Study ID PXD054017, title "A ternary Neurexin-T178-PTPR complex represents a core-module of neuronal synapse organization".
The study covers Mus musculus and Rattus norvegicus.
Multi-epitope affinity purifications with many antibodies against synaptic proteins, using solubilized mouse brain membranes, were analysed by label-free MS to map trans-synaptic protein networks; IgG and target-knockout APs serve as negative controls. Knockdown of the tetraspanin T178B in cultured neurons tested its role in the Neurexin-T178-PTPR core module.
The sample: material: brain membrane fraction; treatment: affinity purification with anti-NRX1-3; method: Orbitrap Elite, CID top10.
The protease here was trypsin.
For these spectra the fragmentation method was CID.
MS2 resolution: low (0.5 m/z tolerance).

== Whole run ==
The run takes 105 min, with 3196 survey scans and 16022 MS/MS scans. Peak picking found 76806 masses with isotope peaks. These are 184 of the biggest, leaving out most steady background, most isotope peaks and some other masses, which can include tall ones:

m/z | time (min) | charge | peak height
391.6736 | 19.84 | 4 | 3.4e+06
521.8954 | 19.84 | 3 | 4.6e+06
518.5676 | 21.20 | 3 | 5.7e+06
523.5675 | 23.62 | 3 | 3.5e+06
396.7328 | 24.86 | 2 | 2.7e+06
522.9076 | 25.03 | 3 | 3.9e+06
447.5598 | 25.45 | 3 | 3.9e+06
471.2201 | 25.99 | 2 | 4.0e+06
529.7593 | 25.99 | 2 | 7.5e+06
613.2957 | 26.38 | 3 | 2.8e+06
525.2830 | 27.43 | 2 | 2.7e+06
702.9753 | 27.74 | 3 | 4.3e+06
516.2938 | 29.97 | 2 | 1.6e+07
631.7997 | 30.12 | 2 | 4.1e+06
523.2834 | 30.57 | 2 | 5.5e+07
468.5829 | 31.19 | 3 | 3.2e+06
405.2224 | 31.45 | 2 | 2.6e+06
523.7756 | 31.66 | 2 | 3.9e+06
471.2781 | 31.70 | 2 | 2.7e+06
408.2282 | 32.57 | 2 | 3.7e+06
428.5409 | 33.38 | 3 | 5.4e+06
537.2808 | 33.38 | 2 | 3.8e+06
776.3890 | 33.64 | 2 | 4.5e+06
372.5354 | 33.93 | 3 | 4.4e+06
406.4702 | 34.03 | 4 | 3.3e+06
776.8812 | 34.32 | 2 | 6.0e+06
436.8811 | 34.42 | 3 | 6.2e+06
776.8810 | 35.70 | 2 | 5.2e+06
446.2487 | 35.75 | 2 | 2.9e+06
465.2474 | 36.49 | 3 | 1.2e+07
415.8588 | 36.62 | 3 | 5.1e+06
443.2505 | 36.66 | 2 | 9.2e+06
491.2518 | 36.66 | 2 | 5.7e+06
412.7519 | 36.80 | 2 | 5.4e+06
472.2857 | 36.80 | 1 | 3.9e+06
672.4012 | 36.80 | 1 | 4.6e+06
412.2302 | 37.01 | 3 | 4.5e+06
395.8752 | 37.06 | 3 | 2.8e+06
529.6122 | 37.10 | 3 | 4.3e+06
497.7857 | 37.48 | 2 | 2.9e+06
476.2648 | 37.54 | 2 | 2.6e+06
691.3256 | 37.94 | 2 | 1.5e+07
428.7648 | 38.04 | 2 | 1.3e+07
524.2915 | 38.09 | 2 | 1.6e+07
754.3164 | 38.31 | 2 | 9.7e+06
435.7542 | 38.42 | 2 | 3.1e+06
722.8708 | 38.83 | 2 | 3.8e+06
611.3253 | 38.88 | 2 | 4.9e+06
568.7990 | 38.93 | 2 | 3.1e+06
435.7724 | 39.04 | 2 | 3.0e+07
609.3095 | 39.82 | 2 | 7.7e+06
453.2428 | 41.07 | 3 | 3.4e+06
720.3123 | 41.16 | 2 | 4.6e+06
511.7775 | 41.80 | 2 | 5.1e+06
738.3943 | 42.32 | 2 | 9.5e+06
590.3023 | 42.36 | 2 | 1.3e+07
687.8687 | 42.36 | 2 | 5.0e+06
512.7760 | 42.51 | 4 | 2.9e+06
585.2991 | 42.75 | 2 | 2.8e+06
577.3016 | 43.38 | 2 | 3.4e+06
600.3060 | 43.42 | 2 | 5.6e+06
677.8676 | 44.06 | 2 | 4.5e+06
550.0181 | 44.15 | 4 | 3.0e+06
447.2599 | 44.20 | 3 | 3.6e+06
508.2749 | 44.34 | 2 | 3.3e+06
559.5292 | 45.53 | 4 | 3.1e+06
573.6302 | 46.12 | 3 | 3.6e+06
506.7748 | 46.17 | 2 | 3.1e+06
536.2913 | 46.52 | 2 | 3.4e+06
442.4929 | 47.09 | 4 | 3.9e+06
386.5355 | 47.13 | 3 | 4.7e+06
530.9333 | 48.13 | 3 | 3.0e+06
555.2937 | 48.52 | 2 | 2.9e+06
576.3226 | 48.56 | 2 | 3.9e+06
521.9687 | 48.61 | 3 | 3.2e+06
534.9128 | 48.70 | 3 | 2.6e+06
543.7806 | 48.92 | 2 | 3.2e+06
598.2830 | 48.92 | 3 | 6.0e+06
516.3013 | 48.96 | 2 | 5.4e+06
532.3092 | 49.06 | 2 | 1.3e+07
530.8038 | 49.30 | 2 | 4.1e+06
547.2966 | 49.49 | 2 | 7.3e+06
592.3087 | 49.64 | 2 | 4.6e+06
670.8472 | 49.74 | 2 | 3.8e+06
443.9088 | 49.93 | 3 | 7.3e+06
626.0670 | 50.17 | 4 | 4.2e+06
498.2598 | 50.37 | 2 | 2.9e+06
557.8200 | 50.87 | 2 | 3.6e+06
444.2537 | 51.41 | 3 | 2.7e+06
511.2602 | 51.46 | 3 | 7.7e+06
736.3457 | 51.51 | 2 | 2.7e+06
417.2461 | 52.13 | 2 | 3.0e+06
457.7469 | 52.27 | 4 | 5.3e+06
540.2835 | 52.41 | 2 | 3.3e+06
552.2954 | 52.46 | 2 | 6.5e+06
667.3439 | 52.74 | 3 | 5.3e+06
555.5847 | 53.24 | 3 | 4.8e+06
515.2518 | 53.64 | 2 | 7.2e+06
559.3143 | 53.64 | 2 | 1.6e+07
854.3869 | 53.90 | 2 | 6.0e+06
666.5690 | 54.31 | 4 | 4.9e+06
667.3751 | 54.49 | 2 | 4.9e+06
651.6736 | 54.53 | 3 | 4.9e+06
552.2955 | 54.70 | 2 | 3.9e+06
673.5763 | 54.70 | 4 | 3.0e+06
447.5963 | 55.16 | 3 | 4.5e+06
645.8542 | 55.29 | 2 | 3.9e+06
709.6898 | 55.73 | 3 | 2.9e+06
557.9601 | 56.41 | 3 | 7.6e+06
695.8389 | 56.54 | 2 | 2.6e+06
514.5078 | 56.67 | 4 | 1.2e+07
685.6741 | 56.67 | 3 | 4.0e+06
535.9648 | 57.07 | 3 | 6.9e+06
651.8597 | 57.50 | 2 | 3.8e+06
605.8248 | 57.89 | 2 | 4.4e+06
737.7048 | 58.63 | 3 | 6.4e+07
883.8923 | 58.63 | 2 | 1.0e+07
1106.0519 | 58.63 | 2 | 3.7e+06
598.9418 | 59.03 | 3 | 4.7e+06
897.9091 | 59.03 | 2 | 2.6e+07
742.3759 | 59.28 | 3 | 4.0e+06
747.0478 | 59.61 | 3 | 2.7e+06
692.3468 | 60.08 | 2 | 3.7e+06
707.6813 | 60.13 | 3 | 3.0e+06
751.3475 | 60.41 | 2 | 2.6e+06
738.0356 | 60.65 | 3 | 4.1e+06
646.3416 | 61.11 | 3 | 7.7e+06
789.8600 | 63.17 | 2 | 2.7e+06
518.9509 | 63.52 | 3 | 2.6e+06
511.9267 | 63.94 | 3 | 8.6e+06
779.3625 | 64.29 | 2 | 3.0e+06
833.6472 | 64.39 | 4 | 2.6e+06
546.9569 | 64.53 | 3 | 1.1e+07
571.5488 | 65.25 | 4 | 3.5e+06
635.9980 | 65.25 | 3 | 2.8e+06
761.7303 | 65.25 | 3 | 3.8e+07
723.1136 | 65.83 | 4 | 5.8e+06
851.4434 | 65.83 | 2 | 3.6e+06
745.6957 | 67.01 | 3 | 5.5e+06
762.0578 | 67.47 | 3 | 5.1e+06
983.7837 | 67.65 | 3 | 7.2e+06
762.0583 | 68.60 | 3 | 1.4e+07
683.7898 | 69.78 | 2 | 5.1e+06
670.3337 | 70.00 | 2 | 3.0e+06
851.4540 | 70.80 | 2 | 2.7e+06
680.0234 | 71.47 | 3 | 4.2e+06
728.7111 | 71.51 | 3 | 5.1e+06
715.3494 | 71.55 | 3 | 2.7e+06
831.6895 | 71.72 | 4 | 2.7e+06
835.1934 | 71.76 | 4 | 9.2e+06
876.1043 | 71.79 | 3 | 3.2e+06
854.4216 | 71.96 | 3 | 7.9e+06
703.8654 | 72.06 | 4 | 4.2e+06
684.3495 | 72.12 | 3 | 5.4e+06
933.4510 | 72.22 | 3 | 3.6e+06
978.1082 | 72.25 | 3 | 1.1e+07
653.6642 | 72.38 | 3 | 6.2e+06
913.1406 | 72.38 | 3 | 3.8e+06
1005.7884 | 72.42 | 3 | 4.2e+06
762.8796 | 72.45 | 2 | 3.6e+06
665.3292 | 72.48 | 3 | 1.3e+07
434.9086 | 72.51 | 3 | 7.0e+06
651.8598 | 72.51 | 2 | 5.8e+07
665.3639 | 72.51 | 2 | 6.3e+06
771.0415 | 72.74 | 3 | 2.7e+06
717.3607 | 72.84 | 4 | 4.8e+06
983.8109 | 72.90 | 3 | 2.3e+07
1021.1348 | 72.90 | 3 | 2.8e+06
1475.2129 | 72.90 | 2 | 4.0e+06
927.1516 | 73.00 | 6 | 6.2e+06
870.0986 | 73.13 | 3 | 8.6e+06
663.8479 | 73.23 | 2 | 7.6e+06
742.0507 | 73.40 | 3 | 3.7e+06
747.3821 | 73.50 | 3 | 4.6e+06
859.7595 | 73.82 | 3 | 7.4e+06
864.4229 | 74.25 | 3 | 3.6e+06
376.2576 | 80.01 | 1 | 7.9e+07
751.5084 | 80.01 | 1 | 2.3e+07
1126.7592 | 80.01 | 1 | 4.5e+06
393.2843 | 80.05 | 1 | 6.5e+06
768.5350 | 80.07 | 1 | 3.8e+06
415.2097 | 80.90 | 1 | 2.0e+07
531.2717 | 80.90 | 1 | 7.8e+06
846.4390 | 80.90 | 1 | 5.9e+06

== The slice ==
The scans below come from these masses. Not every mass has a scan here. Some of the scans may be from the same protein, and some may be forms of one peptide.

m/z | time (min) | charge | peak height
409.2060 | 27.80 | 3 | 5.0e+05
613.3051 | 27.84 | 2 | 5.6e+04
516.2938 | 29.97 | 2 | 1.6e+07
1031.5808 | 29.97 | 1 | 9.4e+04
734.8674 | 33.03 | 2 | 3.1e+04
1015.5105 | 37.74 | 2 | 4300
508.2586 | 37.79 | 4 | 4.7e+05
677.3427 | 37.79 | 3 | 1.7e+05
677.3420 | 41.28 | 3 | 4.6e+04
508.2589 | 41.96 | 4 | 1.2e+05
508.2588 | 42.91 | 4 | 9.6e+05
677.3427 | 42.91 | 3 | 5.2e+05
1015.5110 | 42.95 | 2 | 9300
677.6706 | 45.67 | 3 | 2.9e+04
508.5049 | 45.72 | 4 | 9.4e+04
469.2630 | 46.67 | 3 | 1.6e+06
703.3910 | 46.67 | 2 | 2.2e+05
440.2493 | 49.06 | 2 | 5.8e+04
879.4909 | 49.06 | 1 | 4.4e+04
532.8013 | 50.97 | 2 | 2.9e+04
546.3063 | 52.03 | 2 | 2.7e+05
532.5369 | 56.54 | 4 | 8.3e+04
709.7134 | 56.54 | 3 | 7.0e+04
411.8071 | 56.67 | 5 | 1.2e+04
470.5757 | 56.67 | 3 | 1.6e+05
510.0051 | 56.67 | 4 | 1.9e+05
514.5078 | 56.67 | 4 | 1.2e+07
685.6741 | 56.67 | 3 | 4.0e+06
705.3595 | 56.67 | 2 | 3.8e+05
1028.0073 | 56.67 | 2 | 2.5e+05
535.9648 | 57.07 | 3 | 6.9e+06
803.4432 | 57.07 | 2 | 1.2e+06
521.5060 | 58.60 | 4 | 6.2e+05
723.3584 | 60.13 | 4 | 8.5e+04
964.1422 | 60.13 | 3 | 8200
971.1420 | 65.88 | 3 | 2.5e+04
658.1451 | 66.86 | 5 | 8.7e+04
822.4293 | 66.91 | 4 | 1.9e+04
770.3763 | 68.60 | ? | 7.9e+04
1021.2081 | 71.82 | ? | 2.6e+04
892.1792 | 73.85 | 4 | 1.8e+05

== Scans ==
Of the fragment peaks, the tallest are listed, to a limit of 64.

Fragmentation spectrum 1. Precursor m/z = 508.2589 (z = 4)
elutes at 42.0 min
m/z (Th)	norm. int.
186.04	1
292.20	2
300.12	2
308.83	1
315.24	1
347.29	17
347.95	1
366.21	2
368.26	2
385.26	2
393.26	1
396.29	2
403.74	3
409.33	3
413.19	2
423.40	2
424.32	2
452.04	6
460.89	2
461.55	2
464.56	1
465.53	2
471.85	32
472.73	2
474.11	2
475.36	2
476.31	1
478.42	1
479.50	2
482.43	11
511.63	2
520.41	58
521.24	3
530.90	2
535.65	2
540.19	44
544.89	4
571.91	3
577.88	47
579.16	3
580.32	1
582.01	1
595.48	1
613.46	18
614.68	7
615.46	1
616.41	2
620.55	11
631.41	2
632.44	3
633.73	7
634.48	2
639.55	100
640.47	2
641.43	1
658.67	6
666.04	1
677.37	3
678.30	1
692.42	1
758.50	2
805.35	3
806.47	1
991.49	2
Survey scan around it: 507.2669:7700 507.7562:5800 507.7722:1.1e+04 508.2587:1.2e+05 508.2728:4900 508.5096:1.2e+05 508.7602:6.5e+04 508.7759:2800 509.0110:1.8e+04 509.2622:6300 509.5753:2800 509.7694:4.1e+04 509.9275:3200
Peptide matches:
* GGGQITYKWPPNDRPSTR: 0.99
Matched peaks: 347.29 y9^3 | 396.29 b5-NH3 | 409.33 y10^3 | 423.40 y7^2 | 452.04 y11^3 | 471.85 y8^2 | 520.41 y9^2 | 540.19 y13^3 | 544.89 b10^2 | 577.88 y14^3 | 613.46 y10^2 | 616.41 y5 | 620.55 y15^3 | 639.55 y16^3 | 658.67 y17^3 | 805.35 b8 | 806.47 b8 13C | 991.49 b9

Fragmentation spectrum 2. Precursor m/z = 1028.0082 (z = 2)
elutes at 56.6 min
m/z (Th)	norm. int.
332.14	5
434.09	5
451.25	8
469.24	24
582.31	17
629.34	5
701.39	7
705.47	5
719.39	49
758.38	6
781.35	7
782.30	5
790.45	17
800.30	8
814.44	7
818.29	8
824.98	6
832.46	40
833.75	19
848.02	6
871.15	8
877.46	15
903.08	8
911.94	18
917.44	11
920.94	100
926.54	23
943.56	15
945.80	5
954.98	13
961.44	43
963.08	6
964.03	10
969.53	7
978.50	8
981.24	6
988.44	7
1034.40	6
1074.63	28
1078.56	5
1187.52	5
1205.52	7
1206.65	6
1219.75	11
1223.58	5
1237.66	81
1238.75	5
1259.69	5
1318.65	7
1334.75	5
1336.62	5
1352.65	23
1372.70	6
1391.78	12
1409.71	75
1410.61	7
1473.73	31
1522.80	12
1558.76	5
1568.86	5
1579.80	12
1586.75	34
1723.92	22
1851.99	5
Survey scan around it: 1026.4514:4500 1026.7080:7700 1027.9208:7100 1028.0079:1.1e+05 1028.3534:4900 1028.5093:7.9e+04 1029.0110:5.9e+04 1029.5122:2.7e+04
Peptide matches:
* VDSSSGLGDYLELHIHQGK: 0.99
Matched peaks: 332.14 y3 | 451.25 y4-H2O | 469.24 y4 | 582.31 y5 | 701.39 y6-H2O | 705.47 y12^2 | 719.39 y6 | 781.35 y14-H2O^2 | 790.45 y14^2 | 800.30 b9-H2O | 814.44 y7-H2O | 818.29 b9 | 824.98 y15-H2O^2 | 832.46 y7 | 833.75 y15^2 | 877.46 y16^2 | 911.94 y17-H2O^2 | 917.44 b17-H2O^2 | 920.94 y17^2 | 926.54 b17^2 | 943.56 y8-H2O | 954.98 b18^2 | 961.44 y8 | 969.53 y18-H2O^2 | 978.50 y18^2 | 1074.63 y9 | 1205.52 b12-H2O | 1206.65 b12-H2O 13C | 1223.58 b12 | 1237.66 y10 | 1238.75 y10 13C | 1318.65 b13-H2O | 1334.75 y11-H2O | 1336.62 b13 | 1352.65 y11 | 1391.78 y12-H2O | 1409.71 y12 | 1410.61 y12 13C | 1473.73 b14 | 1522.80 y13 | 1558.76 a15 | 1568.86 b15-H2O | 1579.80 y14 | 1586.75 b15 | 1723.92 b16 | 1851.99 b17

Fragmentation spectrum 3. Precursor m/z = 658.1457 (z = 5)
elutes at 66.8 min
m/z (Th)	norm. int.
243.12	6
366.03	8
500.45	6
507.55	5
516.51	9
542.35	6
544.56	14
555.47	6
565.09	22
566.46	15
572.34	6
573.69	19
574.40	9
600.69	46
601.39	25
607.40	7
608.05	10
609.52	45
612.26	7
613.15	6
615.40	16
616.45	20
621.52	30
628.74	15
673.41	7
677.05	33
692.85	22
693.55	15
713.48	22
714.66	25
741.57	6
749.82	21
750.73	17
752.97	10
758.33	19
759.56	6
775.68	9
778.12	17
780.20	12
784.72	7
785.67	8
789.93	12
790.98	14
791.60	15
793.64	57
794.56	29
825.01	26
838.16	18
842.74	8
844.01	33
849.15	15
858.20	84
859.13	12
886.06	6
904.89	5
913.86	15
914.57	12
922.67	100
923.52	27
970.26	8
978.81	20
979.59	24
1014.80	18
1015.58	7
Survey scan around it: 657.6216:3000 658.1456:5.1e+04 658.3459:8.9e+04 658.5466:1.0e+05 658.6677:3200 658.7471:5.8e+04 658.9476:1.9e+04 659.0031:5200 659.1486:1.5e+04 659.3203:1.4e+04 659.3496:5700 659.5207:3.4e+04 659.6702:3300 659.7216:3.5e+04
Peptide matches:
* IGVKFNVGTDDIAIEESNAIINDGKYHVVR: 0.99
Matched peaks: 516.51 b10^2 | 544.56 y9^2 | 600.69 y10^2 | 673.41 y5 | 677.05 y18^3 | 692.85 y12^2 | 714.66 y19^3 | 752.97 y20^3 | 758.33 b7 | 778.12 b15-H2O^2 | 793.64 y14^2 | 825.01 y22^3 | 844.01 y23^3 | 858.20 y15^2 | 886.06 b17-H2O^2 | 922.67 y16^2 | 1014.80 y18^2

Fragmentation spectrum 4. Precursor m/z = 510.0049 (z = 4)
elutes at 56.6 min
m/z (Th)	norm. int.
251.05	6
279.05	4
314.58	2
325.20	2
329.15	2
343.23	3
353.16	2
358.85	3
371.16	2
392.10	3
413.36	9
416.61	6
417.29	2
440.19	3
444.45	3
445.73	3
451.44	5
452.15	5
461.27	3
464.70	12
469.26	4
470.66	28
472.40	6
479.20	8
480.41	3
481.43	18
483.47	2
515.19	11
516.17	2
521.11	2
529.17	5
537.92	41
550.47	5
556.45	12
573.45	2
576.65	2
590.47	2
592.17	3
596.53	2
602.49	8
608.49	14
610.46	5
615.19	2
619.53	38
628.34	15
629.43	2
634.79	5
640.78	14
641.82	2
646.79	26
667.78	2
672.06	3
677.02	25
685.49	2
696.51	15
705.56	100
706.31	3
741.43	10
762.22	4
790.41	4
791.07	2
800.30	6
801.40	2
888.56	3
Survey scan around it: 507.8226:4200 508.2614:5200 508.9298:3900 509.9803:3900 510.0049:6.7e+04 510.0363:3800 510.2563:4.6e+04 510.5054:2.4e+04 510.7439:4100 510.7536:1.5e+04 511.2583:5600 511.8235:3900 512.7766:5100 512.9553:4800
Peptide matches:
* VD(-18.01)SSSGLGDYLELHIHQGK: 0.30
* VDS(-18.01)SSGLGDYLELHIHQGK: 0.25
* VDSS(-18.01)SGLGDYLELHIHQGK: 0.25
* VDSSS(-18.01)GLGDYLELHIHQGK: 0.05
Positional isomers that this scan does not fully resolve.
Matched peaks (top candidate): 413.36 y10^3 | 440.19 b5-H2O | 469.26 y4 | 470.66 y12^3 | 481.43 y8^2 | 515.19 b6 | 516.17 b6 13C | 537.92 y9^2 | 556.45 y15^3 | 619.53 y10^2 | 628.34 b7 | 629.43 b7 13C | 646.79 y18^3 | 677.02 y11^2 | 696.51 y12-H2O^2 | 705.56 y12^2 | 790.41 y14^2 | 800.30 b9 | 801.40 b9 13C

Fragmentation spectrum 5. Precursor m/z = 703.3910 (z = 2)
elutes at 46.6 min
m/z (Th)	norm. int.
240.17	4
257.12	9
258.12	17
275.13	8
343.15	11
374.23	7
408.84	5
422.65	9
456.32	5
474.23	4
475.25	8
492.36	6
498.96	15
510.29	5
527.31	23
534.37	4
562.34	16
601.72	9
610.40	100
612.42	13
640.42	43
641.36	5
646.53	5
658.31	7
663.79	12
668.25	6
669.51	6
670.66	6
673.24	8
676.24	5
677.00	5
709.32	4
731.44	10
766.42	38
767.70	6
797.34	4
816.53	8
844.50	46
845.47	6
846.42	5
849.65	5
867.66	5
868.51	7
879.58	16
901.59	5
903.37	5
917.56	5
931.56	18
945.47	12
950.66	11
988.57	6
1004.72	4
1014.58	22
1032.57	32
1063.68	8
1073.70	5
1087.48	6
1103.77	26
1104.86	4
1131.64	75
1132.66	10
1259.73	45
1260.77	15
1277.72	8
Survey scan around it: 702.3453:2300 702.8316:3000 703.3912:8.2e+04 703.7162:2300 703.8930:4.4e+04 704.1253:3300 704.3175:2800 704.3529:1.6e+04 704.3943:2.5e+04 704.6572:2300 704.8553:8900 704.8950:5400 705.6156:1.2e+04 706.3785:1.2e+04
Peptide matches:
* ADRLAIGFSTVQK: 0.99
Matched peaks: 257.12 y2-H2O | 258.12 y2-NH3 | 275.13 y2 | 343.15 b3 | 374.23 y3 | 456.32 b4 | 475.25 y4 | 510.29 b5-NH3 | 527.31 b5 | 562.34 y5 | 610.40 y11^2 | 612.42 a6 | 640.42 b6 | 641.36 b6 13C | 669.51 a7 | 709.32 y6 | 766.42 y7 | 816.53 a8 | 844.50 b8 | 845.47 b8 13C | 879.58 y8 | 931.56 b9 | 950.66 y9 | 1014.58 b10-H2O | 1032.57 b10 | 1063.68 y10 | 1131.64 b11 | 1132.66 b11 13C | 1259.73 b12 | 1260.77 b12 13C

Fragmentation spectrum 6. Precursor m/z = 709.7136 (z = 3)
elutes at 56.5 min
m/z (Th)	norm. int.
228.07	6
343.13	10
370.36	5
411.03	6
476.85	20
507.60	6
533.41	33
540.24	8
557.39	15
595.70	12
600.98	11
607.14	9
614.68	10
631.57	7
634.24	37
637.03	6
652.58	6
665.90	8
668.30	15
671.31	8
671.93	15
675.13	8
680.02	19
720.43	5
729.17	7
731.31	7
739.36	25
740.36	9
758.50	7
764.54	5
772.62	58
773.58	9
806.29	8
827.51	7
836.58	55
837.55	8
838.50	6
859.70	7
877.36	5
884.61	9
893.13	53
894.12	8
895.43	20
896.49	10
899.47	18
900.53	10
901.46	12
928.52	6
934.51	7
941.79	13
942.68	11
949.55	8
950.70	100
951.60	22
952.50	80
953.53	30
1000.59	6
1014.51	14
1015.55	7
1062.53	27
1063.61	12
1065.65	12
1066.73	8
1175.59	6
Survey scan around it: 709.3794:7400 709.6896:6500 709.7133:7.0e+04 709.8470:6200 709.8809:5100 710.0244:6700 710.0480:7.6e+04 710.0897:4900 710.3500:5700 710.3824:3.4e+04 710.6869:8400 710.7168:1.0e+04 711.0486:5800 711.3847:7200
Peptide matches:
* NLDLKSDLYIGGVAKETYK: 0.99
Matched peaks: 228.07 b2 | 343.13 b3 | 370.36 y6^2 | 476.85 y9^2 | 533.41 y10^2 | 540.24 y4 | 595.70 y16^3 | 614.68 y11^2 | 634.24 y17^3 | 668.30 y5 | 671.31 b6 or y12^2 | 729.17 y13^2 | 739.36 y6 | 740.36 y6 13C | 772.62 y14^2 | 827.51 y15-H2O^2 | 836.58 y15^2 | 893.13 y16^2 | 895.43 y8 | 896.49 y8 13C | 899.47 b8 | 900.53 b8 13C | 934.51 y9-H2O | 950.70 y17^2 | 952.50 y9 | 953.53 y9 13C | 1062.53 b9 | 1063.61 b9 13C | 1065.65 y10 | 1066.73 y10 13C | 1175.59 b10

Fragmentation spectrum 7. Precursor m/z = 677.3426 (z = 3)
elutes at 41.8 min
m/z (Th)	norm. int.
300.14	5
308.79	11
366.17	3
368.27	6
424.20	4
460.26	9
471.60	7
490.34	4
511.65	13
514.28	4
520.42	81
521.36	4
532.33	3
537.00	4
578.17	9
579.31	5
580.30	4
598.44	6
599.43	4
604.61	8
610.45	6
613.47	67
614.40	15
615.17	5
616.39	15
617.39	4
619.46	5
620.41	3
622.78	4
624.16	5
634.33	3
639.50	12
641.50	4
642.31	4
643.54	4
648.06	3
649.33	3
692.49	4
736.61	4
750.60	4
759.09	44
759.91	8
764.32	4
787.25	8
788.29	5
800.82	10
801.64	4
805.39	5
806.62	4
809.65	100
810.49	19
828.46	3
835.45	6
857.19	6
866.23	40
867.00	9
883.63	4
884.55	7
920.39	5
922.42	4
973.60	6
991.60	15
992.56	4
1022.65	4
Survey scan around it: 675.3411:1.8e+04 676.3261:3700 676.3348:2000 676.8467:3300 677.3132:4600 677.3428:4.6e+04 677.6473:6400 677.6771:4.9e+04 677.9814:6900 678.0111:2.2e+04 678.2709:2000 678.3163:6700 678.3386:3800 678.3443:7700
The same neutral mass as scan 1, in a different charge state and at about the same time. Shared peaks include scan 1's b8, b9, y5, y9^2, y10^2 and y16^3.
Peptide matches:
* GGGQITYKWPPNDRPSTR: 0.99
Matched peaks: 300.14 b4 | 308.79 y5^2 | 460.26 y4 | 511.65 y9-H2O^2 or y9-NH3^2 | 514.28 b6 | 520.42 y9^2 | 613.47 y10^2 | 616.39 y5 | 617.39 y5 13C | 639.50 y16^3 | 759.09 y12^2 | 800.82 y13-H2O^2 or y13-NH3^2 | 805.39 b8 | 809.65 y13^2 | 866.23 y14^2 | 991.60 b9 | 992.56 b9 13C

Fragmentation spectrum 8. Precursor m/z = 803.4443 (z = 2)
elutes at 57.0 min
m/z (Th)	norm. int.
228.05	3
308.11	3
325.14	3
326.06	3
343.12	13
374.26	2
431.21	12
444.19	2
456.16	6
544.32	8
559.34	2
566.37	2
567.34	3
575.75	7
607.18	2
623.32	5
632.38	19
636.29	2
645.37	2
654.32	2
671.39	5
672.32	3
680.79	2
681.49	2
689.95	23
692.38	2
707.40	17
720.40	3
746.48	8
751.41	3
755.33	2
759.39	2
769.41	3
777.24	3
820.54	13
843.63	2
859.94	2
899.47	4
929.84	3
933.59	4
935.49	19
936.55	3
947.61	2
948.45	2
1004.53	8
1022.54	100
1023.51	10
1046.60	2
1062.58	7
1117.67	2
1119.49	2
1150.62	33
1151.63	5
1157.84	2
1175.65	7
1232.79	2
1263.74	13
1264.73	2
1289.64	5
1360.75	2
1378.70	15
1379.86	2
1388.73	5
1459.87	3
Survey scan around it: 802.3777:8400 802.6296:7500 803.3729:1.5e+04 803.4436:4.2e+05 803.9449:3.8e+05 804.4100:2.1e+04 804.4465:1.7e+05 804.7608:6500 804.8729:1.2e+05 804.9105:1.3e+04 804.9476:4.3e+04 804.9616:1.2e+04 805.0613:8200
Relative to scan 6, this peptide measures about 521.24 Da lighter. Shared peaks include scan 6's b2, b3, b8, b9 and b10. Moved by the same mass, divided by the ion's charge: that scan's y8 to 374.26 (y4 here), y9 to 431.21 (y5 here), y10 to 544.32 (y6 here), y15^2 to 575.75 (y11^2 here), y16^2 to 632.38 (y12^2 here).
Peptide matches:
* NLDLKSDLYIGGVAK: 0.99
Matched peaks: 228.05 b2 | 325.14 b3-H2O | 326.06 b3-NH3 | 343.12 b3 | 374.26 y4 | 431.21 y5 | 456.16 b4 | 544.32 y6 | 567.34 b5-NH3 | 575.75 y11^2 | 623.32 y12-H2O^2 | 632.38 y12^2 | 654.32 b6-NH3 | 671.39 b6 | 689.95 y13^2 | 707.40 y7 | 746.48 y14^2 | 769.41 b7-NH3 | 820.54 y8 | 899.47 b8 | 935.49 y9 | 936.55 y9 13C | 1004.53 y10-H2O | 1022.54 y10 | 1023.51 y10 13C | 1062.58 b9 | 1150.62 y11 | 1151.63 y11 13C | 1175.65 b10 | 1263.74 y12 | 1264.73 y12 13C | 1289.64 b12 | 1378.70 y13 | 1379.86 y13 13C | 1388.73 b13 | 1459.87 b14

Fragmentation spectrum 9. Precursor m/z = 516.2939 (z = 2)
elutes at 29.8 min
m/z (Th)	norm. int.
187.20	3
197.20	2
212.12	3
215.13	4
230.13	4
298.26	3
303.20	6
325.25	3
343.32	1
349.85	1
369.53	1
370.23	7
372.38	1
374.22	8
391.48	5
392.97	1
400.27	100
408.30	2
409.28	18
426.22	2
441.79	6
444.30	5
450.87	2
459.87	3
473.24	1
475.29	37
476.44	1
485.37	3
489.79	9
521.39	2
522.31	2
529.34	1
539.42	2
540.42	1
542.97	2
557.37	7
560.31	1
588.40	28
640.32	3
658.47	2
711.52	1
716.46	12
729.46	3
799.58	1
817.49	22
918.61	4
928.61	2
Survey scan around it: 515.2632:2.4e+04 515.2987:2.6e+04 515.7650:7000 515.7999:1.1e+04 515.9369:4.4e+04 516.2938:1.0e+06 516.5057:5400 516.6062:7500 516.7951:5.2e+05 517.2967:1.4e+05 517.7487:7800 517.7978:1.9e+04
Peptide matches:
* ITTQITAGAR: 0.99
Matched peaks: 187.20 a2 | 215.13 b2 | 298.26 b3-H2O | 303.20 y3 | 374.22 y4 | 400.27 y8-H2O^2 | 409.28 y8^2 | 444.30 b4 | 459.87 y9^2 | 475.29 y5 | 476.44 y5 13C | 539.42 b5-H2O | 557.37 b5 | 588.40 y6 | 640.32 b6-H2O | 716.46 y7 | 729.46 b7 | 817.49 y8 | 918.61 y9

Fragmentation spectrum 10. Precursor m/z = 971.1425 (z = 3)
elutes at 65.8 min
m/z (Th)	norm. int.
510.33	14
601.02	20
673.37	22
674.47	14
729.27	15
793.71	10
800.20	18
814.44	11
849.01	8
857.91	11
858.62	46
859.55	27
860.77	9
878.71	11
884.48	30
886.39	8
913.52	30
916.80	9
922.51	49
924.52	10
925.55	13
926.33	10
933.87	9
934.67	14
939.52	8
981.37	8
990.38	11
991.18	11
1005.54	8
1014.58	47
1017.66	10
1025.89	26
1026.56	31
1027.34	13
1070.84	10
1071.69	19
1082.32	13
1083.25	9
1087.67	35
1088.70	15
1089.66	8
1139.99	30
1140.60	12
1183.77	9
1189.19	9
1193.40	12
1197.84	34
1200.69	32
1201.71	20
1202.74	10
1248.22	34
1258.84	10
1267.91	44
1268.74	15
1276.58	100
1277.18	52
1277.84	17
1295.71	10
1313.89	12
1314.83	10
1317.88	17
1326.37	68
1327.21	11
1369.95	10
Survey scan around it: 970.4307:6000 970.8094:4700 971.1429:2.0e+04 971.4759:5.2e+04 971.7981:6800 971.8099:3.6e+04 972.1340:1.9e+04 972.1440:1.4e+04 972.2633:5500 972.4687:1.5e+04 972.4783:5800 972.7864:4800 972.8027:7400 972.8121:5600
Peptide matches: no peptide assigned

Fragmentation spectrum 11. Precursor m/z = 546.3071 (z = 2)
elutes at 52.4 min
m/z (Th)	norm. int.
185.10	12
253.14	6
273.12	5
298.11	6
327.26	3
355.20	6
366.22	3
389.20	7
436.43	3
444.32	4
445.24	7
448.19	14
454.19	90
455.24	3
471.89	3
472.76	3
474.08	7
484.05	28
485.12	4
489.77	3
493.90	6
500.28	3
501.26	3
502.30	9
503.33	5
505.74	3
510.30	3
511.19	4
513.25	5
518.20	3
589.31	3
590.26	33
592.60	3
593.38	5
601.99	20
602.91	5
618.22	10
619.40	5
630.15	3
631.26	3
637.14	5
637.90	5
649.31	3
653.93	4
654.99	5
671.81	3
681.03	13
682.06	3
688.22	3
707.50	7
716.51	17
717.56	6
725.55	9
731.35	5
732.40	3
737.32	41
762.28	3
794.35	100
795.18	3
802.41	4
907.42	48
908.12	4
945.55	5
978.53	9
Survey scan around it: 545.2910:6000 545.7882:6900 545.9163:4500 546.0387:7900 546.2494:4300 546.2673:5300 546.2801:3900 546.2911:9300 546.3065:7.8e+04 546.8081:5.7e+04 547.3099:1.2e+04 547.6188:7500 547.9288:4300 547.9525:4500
Peptide matches:
* LAIGFST(+27.99)VQK: 0.85
Matched peaks: 185.10 b2 | 298.11 b3 | 327.26 a4 | 355.20 b4 | 454.19 y8^2 | 502.30 b5 | 589.31 b6 | 590.26 y5 | 737.32 y6 | 794.35 y7 | 795.18 y7 13C | 907.42 y8 | 945.55 b9 | 978.53 y9

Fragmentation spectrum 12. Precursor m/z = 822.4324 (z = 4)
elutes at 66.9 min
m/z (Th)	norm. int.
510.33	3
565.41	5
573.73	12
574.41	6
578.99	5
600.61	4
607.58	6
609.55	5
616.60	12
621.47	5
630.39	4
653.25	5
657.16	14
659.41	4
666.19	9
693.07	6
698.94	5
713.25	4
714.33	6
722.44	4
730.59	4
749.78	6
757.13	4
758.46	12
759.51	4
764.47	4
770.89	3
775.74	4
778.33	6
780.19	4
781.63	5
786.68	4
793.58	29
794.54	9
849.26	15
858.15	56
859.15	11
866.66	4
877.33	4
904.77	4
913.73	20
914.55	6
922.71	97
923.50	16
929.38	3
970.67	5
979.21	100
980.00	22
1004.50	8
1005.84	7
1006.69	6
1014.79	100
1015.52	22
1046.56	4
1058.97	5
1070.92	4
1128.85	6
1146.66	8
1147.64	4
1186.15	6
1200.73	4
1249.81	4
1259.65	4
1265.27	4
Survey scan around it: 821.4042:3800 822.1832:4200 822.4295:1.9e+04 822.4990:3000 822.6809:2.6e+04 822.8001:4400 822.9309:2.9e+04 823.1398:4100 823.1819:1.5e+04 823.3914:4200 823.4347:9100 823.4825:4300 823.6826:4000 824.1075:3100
Same neutral mass as scan 3, in a different charge state and at about the same time. The peaks in common include that scan's b7, y14^2, y15^2, y16^2 and y18^2.
Peptide matches:
* IGVKFNVGTDDIAIEESNAIINDGKYHVVR: 0.99
Matched peaks: 510.33 y4 | 573.73 b11^2 | 659.41 b6 | 666.19 b13^2 | 758.46 b7 | 759.51 b7 13C | 793.58 y14^2 | 849.26 y15-H2O^2 or y15-NH3^2 | 858.15 y15^2 | 913.73 y16-H2O^2 | 922.71 y16^2 | 979.21 y17^2 | 1014.79 y18^2 | 1146.66 b11 | 1147.64 b11 13C | 1186.15 y21^2 | 1200.73 y10 | 1259.65 b12 | 1265.27 y23^2

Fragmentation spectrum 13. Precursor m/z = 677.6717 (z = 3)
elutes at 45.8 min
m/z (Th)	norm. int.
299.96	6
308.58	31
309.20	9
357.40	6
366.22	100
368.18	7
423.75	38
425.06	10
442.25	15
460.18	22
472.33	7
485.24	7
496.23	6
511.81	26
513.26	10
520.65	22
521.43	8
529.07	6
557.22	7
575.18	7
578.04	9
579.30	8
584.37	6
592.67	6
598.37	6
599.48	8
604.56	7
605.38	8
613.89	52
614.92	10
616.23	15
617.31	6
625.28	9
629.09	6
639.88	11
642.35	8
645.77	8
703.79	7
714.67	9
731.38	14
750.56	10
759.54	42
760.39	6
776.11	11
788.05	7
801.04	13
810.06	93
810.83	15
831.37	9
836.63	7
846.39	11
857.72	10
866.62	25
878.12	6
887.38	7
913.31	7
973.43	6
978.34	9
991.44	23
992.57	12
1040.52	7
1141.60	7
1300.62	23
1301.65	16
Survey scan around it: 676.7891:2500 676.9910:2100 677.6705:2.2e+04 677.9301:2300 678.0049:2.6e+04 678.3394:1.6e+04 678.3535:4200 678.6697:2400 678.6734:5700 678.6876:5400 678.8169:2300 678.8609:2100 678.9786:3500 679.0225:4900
Against scan 1, this peptide measures about 0.99 Da heavier. The peaks in common include that scan's b9, y5, y7^2, y8^2, y9^2, y10^2, y14^3 and y16^3.
Peptide matches:
* GGGQITYKWPPN(+0.98)DRPSTR: 0.99
Matched peaks: 299.96 b4 | 308.58 y5^2 | 366.22 y6^2 | 423.75 y7^2 | 442.25 y4-H2O | 460.18 y4 | 472.33 y8^2 | 511.81 y9-H2O^2 | 520.65 y9^2 | 578.04 y14^3 | 584.37 b11-H2O^2 | 598.37 y5-H2O | 613.89 y10^2 | 616.23 y5 | 617.31 y5 13C | 639.88 y16^3 | 731.38 y6 | 750.56 y12-H2O^2 | 759.54 y12^2 | 801.04 y13-H2O^2 | 810.06 y13^2 | 846.39 y7 | 866.62 y14^2 | 973.43 b9-H2O | 991.44 b9 | 992.57 b9 13C | 1040.52 y9 | 1300.62 b12 | 1301.65 b12 13C

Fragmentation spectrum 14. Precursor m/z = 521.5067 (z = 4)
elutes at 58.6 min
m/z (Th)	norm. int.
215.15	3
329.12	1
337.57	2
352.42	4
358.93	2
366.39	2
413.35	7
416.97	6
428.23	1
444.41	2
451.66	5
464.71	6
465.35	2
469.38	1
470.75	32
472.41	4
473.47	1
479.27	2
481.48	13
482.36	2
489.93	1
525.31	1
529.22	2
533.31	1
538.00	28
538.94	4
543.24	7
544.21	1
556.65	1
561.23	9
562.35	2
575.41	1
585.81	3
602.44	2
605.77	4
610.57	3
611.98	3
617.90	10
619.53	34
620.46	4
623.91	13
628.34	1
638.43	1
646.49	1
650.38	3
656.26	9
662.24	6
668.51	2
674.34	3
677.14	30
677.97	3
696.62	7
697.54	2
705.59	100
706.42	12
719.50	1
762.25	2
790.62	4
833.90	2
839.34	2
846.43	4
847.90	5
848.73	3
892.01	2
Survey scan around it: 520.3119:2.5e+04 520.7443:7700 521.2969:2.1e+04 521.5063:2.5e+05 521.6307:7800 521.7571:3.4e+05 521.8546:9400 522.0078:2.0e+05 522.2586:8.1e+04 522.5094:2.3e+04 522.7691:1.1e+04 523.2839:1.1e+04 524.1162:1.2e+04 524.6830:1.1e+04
Peptide matches: no reliable match

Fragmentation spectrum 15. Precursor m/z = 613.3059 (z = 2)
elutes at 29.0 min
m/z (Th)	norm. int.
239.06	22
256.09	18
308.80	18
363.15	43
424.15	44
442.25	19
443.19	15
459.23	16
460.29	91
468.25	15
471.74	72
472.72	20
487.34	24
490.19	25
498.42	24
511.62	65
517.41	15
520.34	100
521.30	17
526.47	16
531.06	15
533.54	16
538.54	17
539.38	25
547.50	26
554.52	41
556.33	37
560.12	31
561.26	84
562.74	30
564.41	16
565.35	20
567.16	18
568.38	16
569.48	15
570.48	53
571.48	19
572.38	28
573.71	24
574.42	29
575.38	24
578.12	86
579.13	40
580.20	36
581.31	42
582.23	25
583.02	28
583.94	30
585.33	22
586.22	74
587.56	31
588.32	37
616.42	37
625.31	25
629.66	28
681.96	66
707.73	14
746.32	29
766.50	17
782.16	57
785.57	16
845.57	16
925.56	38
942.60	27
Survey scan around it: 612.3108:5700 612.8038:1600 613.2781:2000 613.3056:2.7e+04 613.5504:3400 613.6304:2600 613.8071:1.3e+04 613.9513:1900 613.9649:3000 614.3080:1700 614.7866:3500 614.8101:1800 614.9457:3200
Relative to scan 7, the neutral mass is about 804.41 Da lighter. Shared peaks include scan 7's y4, y5, y5^2 and y9^2.
Peptide matches:
* WPPNDRPSTR: 0.99
Matched peaks: 256.09 a2 | 308.80 y5^2 | 363.15 y3 | 442.25 y4-H2O | 460.29 y4 | 471.74 y8^2 | 520.34 y9^2 | 616.42 y5 | 766.50 b6 | 845.57 y7 or b7-H2O | 942.60 y8

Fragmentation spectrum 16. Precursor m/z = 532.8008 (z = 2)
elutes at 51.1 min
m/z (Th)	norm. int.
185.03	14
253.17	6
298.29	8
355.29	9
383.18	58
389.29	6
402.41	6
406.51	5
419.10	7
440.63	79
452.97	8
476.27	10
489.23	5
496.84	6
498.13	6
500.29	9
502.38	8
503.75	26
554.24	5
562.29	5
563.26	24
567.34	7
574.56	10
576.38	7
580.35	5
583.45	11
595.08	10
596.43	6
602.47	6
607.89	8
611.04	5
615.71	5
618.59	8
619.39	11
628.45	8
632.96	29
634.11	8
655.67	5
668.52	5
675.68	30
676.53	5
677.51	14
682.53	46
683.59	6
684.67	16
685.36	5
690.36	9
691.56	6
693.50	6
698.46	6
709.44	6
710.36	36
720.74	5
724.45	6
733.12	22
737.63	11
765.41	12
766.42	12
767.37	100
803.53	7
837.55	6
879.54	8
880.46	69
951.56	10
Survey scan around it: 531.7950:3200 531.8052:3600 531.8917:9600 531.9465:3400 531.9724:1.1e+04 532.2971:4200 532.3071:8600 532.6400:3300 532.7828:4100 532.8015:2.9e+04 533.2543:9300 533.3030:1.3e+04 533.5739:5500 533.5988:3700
Relative to scan 11, the neutral mass is about 27.01 Da lighter. The peaks in common include that scan's b2, b3, b4 and b5. Shifted by that mass, divided by the ion's charge: that scan's y5 to 563.26, y6 to 710.36, y7 to 767.37, y8 to 880.46, y8^2 to 440.63.
Peptide matches:
* LAIGFSTVQ(+0.98)K: 0.95
Matched peaks: 185.03 b2 | 298.29 b3 | 355.29 b4 | 440.63 y8^2 | 476.27 y4 | 502.38 b5 | 563.26 y5 | 690.36 b7 | 710.36 y6 | 767.37 y7 | 880.46 y8 | 951.56 y9

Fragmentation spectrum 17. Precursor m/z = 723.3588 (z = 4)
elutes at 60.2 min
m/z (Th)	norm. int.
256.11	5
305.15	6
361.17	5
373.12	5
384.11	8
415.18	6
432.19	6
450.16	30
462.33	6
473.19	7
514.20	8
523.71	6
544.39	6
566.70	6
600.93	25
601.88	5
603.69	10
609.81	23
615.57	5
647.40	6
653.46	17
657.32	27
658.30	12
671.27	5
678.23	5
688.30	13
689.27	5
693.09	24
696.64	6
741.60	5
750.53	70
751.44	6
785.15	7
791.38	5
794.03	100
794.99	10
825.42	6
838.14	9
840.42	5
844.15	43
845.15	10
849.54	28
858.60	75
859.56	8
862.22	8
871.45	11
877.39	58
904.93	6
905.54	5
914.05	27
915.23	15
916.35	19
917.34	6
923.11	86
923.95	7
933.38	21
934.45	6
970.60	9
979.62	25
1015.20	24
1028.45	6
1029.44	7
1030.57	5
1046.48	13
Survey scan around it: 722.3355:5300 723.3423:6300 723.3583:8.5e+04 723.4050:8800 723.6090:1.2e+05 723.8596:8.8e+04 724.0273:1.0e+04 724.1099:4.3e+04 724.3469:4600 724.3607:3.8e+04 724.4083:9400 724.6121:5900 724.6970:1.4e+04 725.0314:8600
Relative to scan 3, the neutral mass is about 396.29 Da lighter. Shared peaks include that scan's y10^2, y12^2, y14^2, y16^2, y18^2 and y23^3.
Peptide matches:
* FNVGTDDIAIEESN(+0.98)AIINDGKYHVVR: 0.90
Matched peaks: 361.17 b3 | 373.12 y3 | 600.93 y10^2 | 657.32 y11^2 | 693.09 y12^2 | 750.53 y13^2 | 794.03 y14^2 | 844.15 y23^3 | 849.54 y15-H2O^2 | 858.60 y7 or y15^2 | 877.39 y24^3 | 914.05 y16-H2O^2 | 916.35 b9-NH3 | 917.34 b9-NH3 13C | 923.11 y16^2 | 933.38 b9 | 934.45 b9 13C | 970.60 y17-H2O^2 | 979.62 y17^2 | 1015.20 y18^2 | 1028.45 b10-H2O | 1029.44 b10-NH3 | 1030.57 b10-NH3 13C | 1046.48 b10

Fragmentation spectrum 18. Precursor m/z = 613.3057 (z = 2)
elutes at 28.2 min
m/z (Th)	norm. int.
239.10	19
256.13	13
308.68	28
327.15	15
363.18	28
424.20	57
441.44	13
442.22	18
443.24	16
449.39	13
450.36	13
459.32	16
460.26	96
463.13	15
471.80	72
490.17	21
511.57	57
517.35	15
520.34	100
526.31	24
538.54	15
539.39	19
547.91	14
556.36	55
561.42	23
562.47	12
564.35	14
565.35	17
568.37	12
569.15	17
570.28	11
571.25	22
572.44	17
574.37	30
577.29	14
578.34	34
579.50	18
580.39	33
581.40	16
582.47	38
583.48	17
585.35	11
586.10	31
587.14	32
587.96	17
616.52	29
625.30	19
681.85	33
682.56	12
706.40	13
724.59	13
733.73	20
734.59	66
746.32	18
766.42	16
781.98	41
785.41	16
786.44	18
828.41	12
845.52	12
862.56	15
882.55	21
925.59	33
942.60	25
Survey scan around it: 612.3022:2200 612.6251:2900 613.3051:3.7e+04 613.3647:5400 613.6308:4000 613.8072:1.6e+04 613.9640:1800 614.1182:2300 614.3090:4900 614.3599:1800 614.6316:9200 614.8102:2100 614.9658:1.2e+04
The same precursor as scan 15. Recurring here: that scan's b6, y4, y5, y8, y8^2 and y9^2.
Peptide matches:
* WPPNDRPSTR: 0.99
Matched peaks: 256.13 a2 | 363.18 y3 or b3-H2O | 460.26 y4 | 471.80 y8^2 | 520.34 y9^2 | 616.52 y5 | 766.42 b6 | 845.52 y7 | 942.60 y8

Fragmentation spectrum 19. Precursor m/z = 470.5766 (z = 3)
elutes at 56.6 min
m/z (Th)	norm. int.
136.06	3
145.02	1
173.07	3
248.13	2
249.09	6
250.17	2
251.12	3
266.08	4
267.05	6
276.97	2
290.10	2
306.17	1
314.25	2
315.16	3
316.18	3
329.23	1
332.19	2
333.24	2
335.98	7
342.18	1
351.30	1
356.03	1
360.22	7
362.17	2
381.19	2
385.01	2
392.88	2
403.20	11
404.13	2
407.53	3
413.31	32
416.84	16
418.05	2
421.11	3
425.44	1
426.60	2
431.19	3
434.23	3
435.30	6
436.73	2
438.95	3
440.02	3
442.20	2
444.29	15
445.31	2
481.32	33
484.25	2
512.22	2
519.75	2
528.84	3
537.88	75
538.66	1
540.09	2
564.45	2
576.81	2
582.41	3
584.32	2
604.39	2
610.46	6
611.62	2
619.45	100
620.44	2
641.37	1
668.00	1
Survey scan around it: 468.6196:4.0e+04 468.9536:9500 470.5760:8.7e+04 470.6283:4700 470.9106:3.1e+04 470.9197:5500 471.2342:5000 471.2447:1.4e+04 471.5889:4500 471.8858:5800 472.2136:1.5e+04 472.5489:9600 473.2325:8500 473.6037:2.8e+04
Against scan 2, the neutral mass is about 645.29 Da lighter. The two peak together, so the shorter may have broken off the longer in the ion source. The peaks in common include that scan's y3 and y5. Moved by the same mass: that scan's b9 to 173.07 (b2 here).
Peptide matches:
* GDYLELHIHQGK: 0.99
Matched peaks: 136.06 Y immonium | 173.07 b2 | 332.19 y3 | 403.20 b10^3 | 413.31 y10^3 | 416.84 y7^2 | 431.19 b4-H2O | 481.32 y8^2 | 537.88 y9^2 | 582.41 y5 | 619.45 y10^2

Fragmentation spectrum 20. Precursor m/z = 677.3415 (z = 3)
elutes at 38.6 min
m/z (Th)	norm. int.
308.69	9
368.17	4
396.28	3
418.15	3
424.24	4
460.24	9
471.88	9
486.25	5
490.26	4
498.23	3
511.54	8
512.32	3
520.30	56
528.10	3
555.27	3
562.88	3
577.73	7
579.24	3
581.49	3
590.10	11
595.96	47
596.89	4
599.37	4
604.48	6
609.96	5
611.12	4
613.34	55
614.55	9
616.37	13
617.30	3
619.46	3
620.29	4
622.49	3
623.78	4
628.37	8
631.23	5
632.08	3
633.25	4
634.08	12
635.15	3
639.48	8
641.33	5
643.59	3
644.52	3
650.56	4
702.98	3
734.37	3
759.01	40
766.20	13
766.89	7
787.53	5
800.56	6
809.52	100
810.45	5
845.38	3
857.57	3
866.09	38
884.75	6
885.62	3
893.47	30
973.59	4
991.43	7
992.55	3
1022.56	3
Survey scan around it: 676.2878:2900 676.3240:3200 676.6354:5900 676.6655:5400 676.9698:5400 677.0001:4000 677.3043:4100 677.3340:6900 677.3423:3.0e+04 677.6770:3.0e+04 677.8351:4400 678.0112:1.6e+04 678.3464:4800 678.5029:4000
The same precursor as scan 7, but 3 min earlier. The peaks in common include that scan's y5, y5^2, y9^2, y10^2, y12^2, y13^2, y14^2 and y16^3.
Peptide matches:
* GGGQITYKWPPNDRPSTR: 0.99
Matched peaks: 308.69 y5^2 | 460.24 y4 | 471.88 y8^2 | 511.54 y9-H2O^2 | 520.30 y9^2 | 613.34 y10^2 | 616.37 y5 | 617.30 y5 13C | 639.48 y16^3 | 759.01 y12^2 | 809.52 y13^2 | 845.38 y7 | 866.09 y14^2 | 991.43 b9 | 992.55 b9 13C

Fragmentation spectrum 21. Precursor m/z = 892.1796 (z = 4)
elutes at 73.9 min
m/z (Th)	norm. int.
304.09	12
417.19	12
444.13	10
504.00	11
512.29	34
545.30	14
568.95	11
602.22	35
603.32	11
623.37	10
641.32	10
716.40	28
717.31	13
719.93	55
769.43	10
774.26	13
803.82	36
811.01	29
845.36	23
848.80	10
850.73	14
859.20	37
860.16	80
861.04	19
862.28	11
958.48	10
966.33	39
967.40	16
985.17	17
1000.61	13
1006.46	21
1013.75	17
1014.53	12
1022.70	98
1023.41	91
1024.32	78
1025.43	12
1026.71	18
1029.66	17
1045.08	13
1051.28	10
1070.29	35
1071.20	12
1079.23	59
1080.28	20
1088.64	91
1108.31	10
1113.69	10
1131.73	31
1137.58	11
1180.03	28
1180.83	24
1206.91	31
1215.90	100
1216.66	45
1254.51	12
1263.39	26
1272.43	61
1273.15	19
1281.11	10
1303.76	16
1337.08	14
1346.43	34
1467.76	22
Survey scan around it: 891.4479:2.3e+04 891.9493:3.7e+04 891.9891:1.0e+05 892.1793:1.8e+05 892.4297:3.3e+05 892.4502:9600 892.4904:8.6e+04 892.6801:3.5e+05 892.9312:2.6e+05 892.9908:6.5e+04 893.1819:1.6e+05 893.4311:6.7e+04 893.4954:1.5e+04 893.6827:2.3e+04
Peptide matches:
* EGFQGC(+57.02)LASVDLN(+0.98)GRLPDLISDALFC(+57.02)NGQIER: 0.70
Matched peaks: 304.09 y2 | 417.19 y3 | 444.13 b4-H2O | 512.29 y8^2 | 545.30 y4 | 568.95 y9^2 | 602.22 y5 | 603.32 y5 13C | 716.40 y6 | 717.31 y6 13C | 774.26 b7-H2O | 803.82 b15^2 | 845.36 b8-H2O | 860.16 b16^2 | 966.33 b18^2 | 1006.46 y8-NH3 | 1022.70 b19^2 | 1023.41 y8 | 1079.23 b20^2 | 1113.69 b21-H2O^2 | 1180.03 b22^2 | 1215.90 b23^2 | 1272.43 b24^2

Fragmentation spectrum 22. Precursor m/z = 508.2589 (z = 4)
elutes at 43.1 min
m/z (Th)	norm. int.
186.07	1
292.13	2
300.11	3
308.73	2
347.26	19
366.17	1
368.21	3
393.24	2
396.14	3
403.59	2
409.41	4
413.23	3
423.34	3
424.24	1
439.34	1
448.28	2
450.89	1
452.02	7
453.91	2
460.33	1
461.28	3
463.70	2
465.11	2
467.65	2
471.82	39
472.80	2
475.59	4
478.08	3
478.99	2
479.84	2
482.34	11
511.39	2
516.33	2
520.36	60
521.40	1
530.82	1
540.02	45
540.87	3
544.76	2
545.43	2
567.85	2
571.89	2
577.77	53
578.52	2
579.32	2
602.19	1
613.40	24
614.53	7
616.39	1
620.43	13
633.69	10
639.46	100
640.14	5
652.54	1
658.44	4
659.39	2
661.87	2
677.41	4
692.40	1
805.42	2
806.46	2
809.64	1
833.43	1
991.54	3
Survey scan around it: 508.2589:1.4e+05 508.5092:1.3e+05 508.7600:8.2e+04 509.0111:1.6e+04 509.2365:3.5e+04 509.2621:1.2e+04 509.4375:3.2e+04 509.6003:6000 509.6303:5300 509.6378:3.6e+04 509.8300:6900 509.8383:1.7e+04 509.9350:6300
Same precursor as scan 1. Shared peaks include that scan's y8^2, y9^2, y9^3, y10^2, y13^3, y14^3, y15^3 and y16^3.
Peptide matches:
* GGGQITYKWPPNDRPSTR: 0.99
Matched peaks: 300.11 b4 | 347.26 y9^3 | 396.14 b5-NH3 | 413.23 b5 | 423.34 y7^2 | 471.82 y8^2 | 520.36 y9^2 | 540.02 y13^3 | 544.76 b10^2 | 577.77 y14^3 | 613.40 y10^2 | 620.43 y15^3 | 633.69 y16-H2O^3 or y16-NH3^3 | 639.46 y16^3 | 805.42 b8 | 991.54 b9

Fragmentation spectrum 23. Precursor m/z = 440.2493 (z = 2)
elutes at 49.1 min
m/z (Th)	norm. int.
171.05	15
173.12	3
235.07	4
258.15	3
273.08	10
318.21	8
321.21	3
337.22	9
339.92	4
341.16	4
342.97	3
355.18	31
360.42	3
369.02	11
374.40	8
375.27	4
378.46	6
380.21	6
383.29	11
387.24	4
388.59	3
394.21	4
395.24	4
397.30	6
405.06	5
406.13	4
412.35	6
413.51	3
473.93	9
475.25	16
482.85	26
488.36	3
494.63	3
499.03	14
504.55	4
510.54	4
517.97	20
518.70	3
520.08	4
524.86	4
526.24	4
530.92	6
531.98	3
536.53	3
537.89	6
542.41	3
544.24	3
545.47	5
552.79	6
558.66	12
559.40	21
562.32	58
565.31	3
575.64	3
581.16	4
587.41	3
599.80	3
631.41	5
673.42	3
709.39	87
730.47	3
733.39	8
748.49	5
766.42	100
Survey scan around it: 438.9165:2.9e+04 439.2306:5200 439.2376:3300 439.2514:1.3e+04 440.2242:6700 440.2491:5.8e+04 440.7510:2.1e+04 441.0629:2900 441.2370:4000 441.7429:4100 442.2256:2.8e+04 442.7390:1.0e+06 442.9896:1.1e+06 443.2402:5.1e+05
Relative to scan 5, this peptide measures about 526.28 Da lighter. Recurring here: scan 5's y4, y5, y6 and y7. Shifted by that mass: that scan's b8 to 318.21 (b3 here), b12 to 733.39 (b7 here).
Peptide matches:
* IGFSTVQK: 0.99
Matched peaks: 171.05 b2 | 258.15 y2-NH3 | 318.21 b3 | 355.18 y6^2 | 387.24 b4-H2O | 475.25 y4 | 562.32 y5 | 587.41 b6-H2O | 709.39 y6 | 733.39 b7 | 748.49 y7-H2O | 766.42 y7

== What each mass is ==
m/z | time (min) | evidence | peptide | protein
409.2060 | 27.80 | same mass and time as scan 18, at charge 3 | WPPNDRPSTR | Nrxn1 (or a close relative)
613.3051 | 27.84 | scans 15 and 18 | WPPNDRPSTR | Nrxn1 (or a close relative)
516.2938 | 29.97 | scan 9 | ITTQITAGAR | Nrxn1
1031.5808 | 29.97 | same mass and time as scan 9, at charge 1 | ITTQITAGAR | Nrxn1
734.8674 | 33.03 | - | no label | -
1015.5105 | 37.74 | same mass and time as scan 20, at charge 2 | GGGQITYKWPPNDRPSTR | Nrxn1
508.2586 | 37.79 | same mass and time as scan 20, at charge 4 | GGGQITYKWPPNDRPSTR | Nrxn1
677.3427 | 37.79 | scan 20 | GGGQITYKWPPNDRPSTR | Nrxn1
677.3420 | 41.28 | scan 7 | GGGQITYKWPPNDRPSTR | Nrxn1
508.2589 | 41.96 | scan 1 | GGGQITYKWPPNDRPSTR | Nrxn1
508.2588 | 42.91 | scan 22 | GGGQITYKWPPNDRPSTR | Nrxn1
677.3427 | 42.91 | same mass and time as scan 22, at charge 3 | GGGQITYKWPPNDRPSTR | Nrxn1
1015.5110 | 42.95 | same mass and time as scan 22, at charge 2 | GGGQITYKWPPNDRPSTR | Nrxn1
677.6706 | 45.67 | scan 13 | GGGQITYKWPPN(+0.98)DRPSTR | Nrxn1
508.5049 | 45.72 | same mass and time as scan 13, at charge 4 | GGGQITYKWPPN(+0.98)DRPSTR | Nrxn1
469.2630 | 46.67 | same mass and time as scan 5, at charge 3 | ADRLAIGFSTVQK | Nrxn1
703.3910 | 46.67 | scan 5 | ADRLAIGFSTVQK | Nrxn1
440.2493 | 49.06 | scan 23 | IGFSTVQK | Nrxn1
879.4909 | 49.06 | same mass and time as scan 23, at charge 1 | IGFSTVQK | Nrxn1
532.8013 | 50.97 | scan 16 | LAIGFSTVQ(+0.98)K | Nrxn1
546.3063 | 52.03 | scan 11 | LAIGFST(+27.99)VQK | Nrxn1
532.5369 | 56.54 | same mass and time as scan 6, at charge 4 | NLDLKSDLYIGGVAKETYK | Nrxn1
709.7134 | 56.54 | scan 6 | NLDLKSDLYIGGVAKETYK | Nrxn1
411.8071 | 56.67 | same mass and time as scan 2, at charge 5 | VDSSSGLGDYLELHIHQGK | Nrxn1
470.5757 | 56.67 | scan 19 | GDYLELHIHQGK | Nrxn1
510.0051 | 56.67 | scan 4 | VD(-18.01)SSSGLGDYLELHIHQGK (site uncertain) | Nrxn1
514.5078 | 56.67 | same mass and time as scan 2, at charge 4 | VDSSSGLGDYLELHIHQGK | Nrxn1
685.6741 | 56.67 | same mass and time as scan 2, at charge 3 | VDSSSGLGDYLELHIHQGK | Nrxn1
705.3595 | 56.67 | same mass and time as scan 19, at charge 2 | GDYLELHIHQGK | Nrxn1
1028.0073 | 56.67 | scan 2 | VDSSSGLGDYLELHIHQGK | Nrxn1
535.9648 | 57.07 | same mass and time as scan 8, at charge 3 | NLDLKSDLYIGGVAK | Nrxn1
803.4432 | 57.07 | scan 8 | NLDLKSDLYIGGVAK | Nrxn1
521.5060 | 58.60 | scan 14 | no label | -
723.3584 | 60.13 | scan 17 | FNVGTDDIAIEESN(+0.98)AIINDGKYHVVR | Nrxn1
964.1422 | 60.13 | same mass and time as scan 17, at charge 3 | FNVGTDDIAIEESN(+0.98)AIINDGKYHVVR | Nrxn1
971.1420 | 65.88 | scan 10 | no label | -
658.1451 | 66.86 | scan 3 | IGVKFNVGTDDIAIEESNAIINDGKYHVVR | Nrxn1
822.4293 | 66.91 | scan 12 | IGVKFNVGTDDIAIEESNAIINDGKYHVVR | Nrxn1
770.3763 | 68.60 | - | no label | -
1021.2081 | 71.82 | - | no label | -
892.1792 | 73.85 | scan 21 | EGFQGC(+57.02)LASVDLN(+0.98)GRLPDLISDALFC(+57.02)NGQIER (uncertain) | Nrxn1, if the peptide is right

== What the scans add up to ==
- Scans 1, 2, 3, 4, 5, 6, 7, 8, 9, 11, 12, 13, 15, 16, 17, 18, 19, 20, 22 and 23: 12 peptides of Neurexin-1 (Nrxn1, Q9CS84). These scans cover residues 1016-1044, 1138-1168 and 1175-1223 of its 1514 residues. 1 of the peptides could also come from a close relative. Scan 21 may belong here too.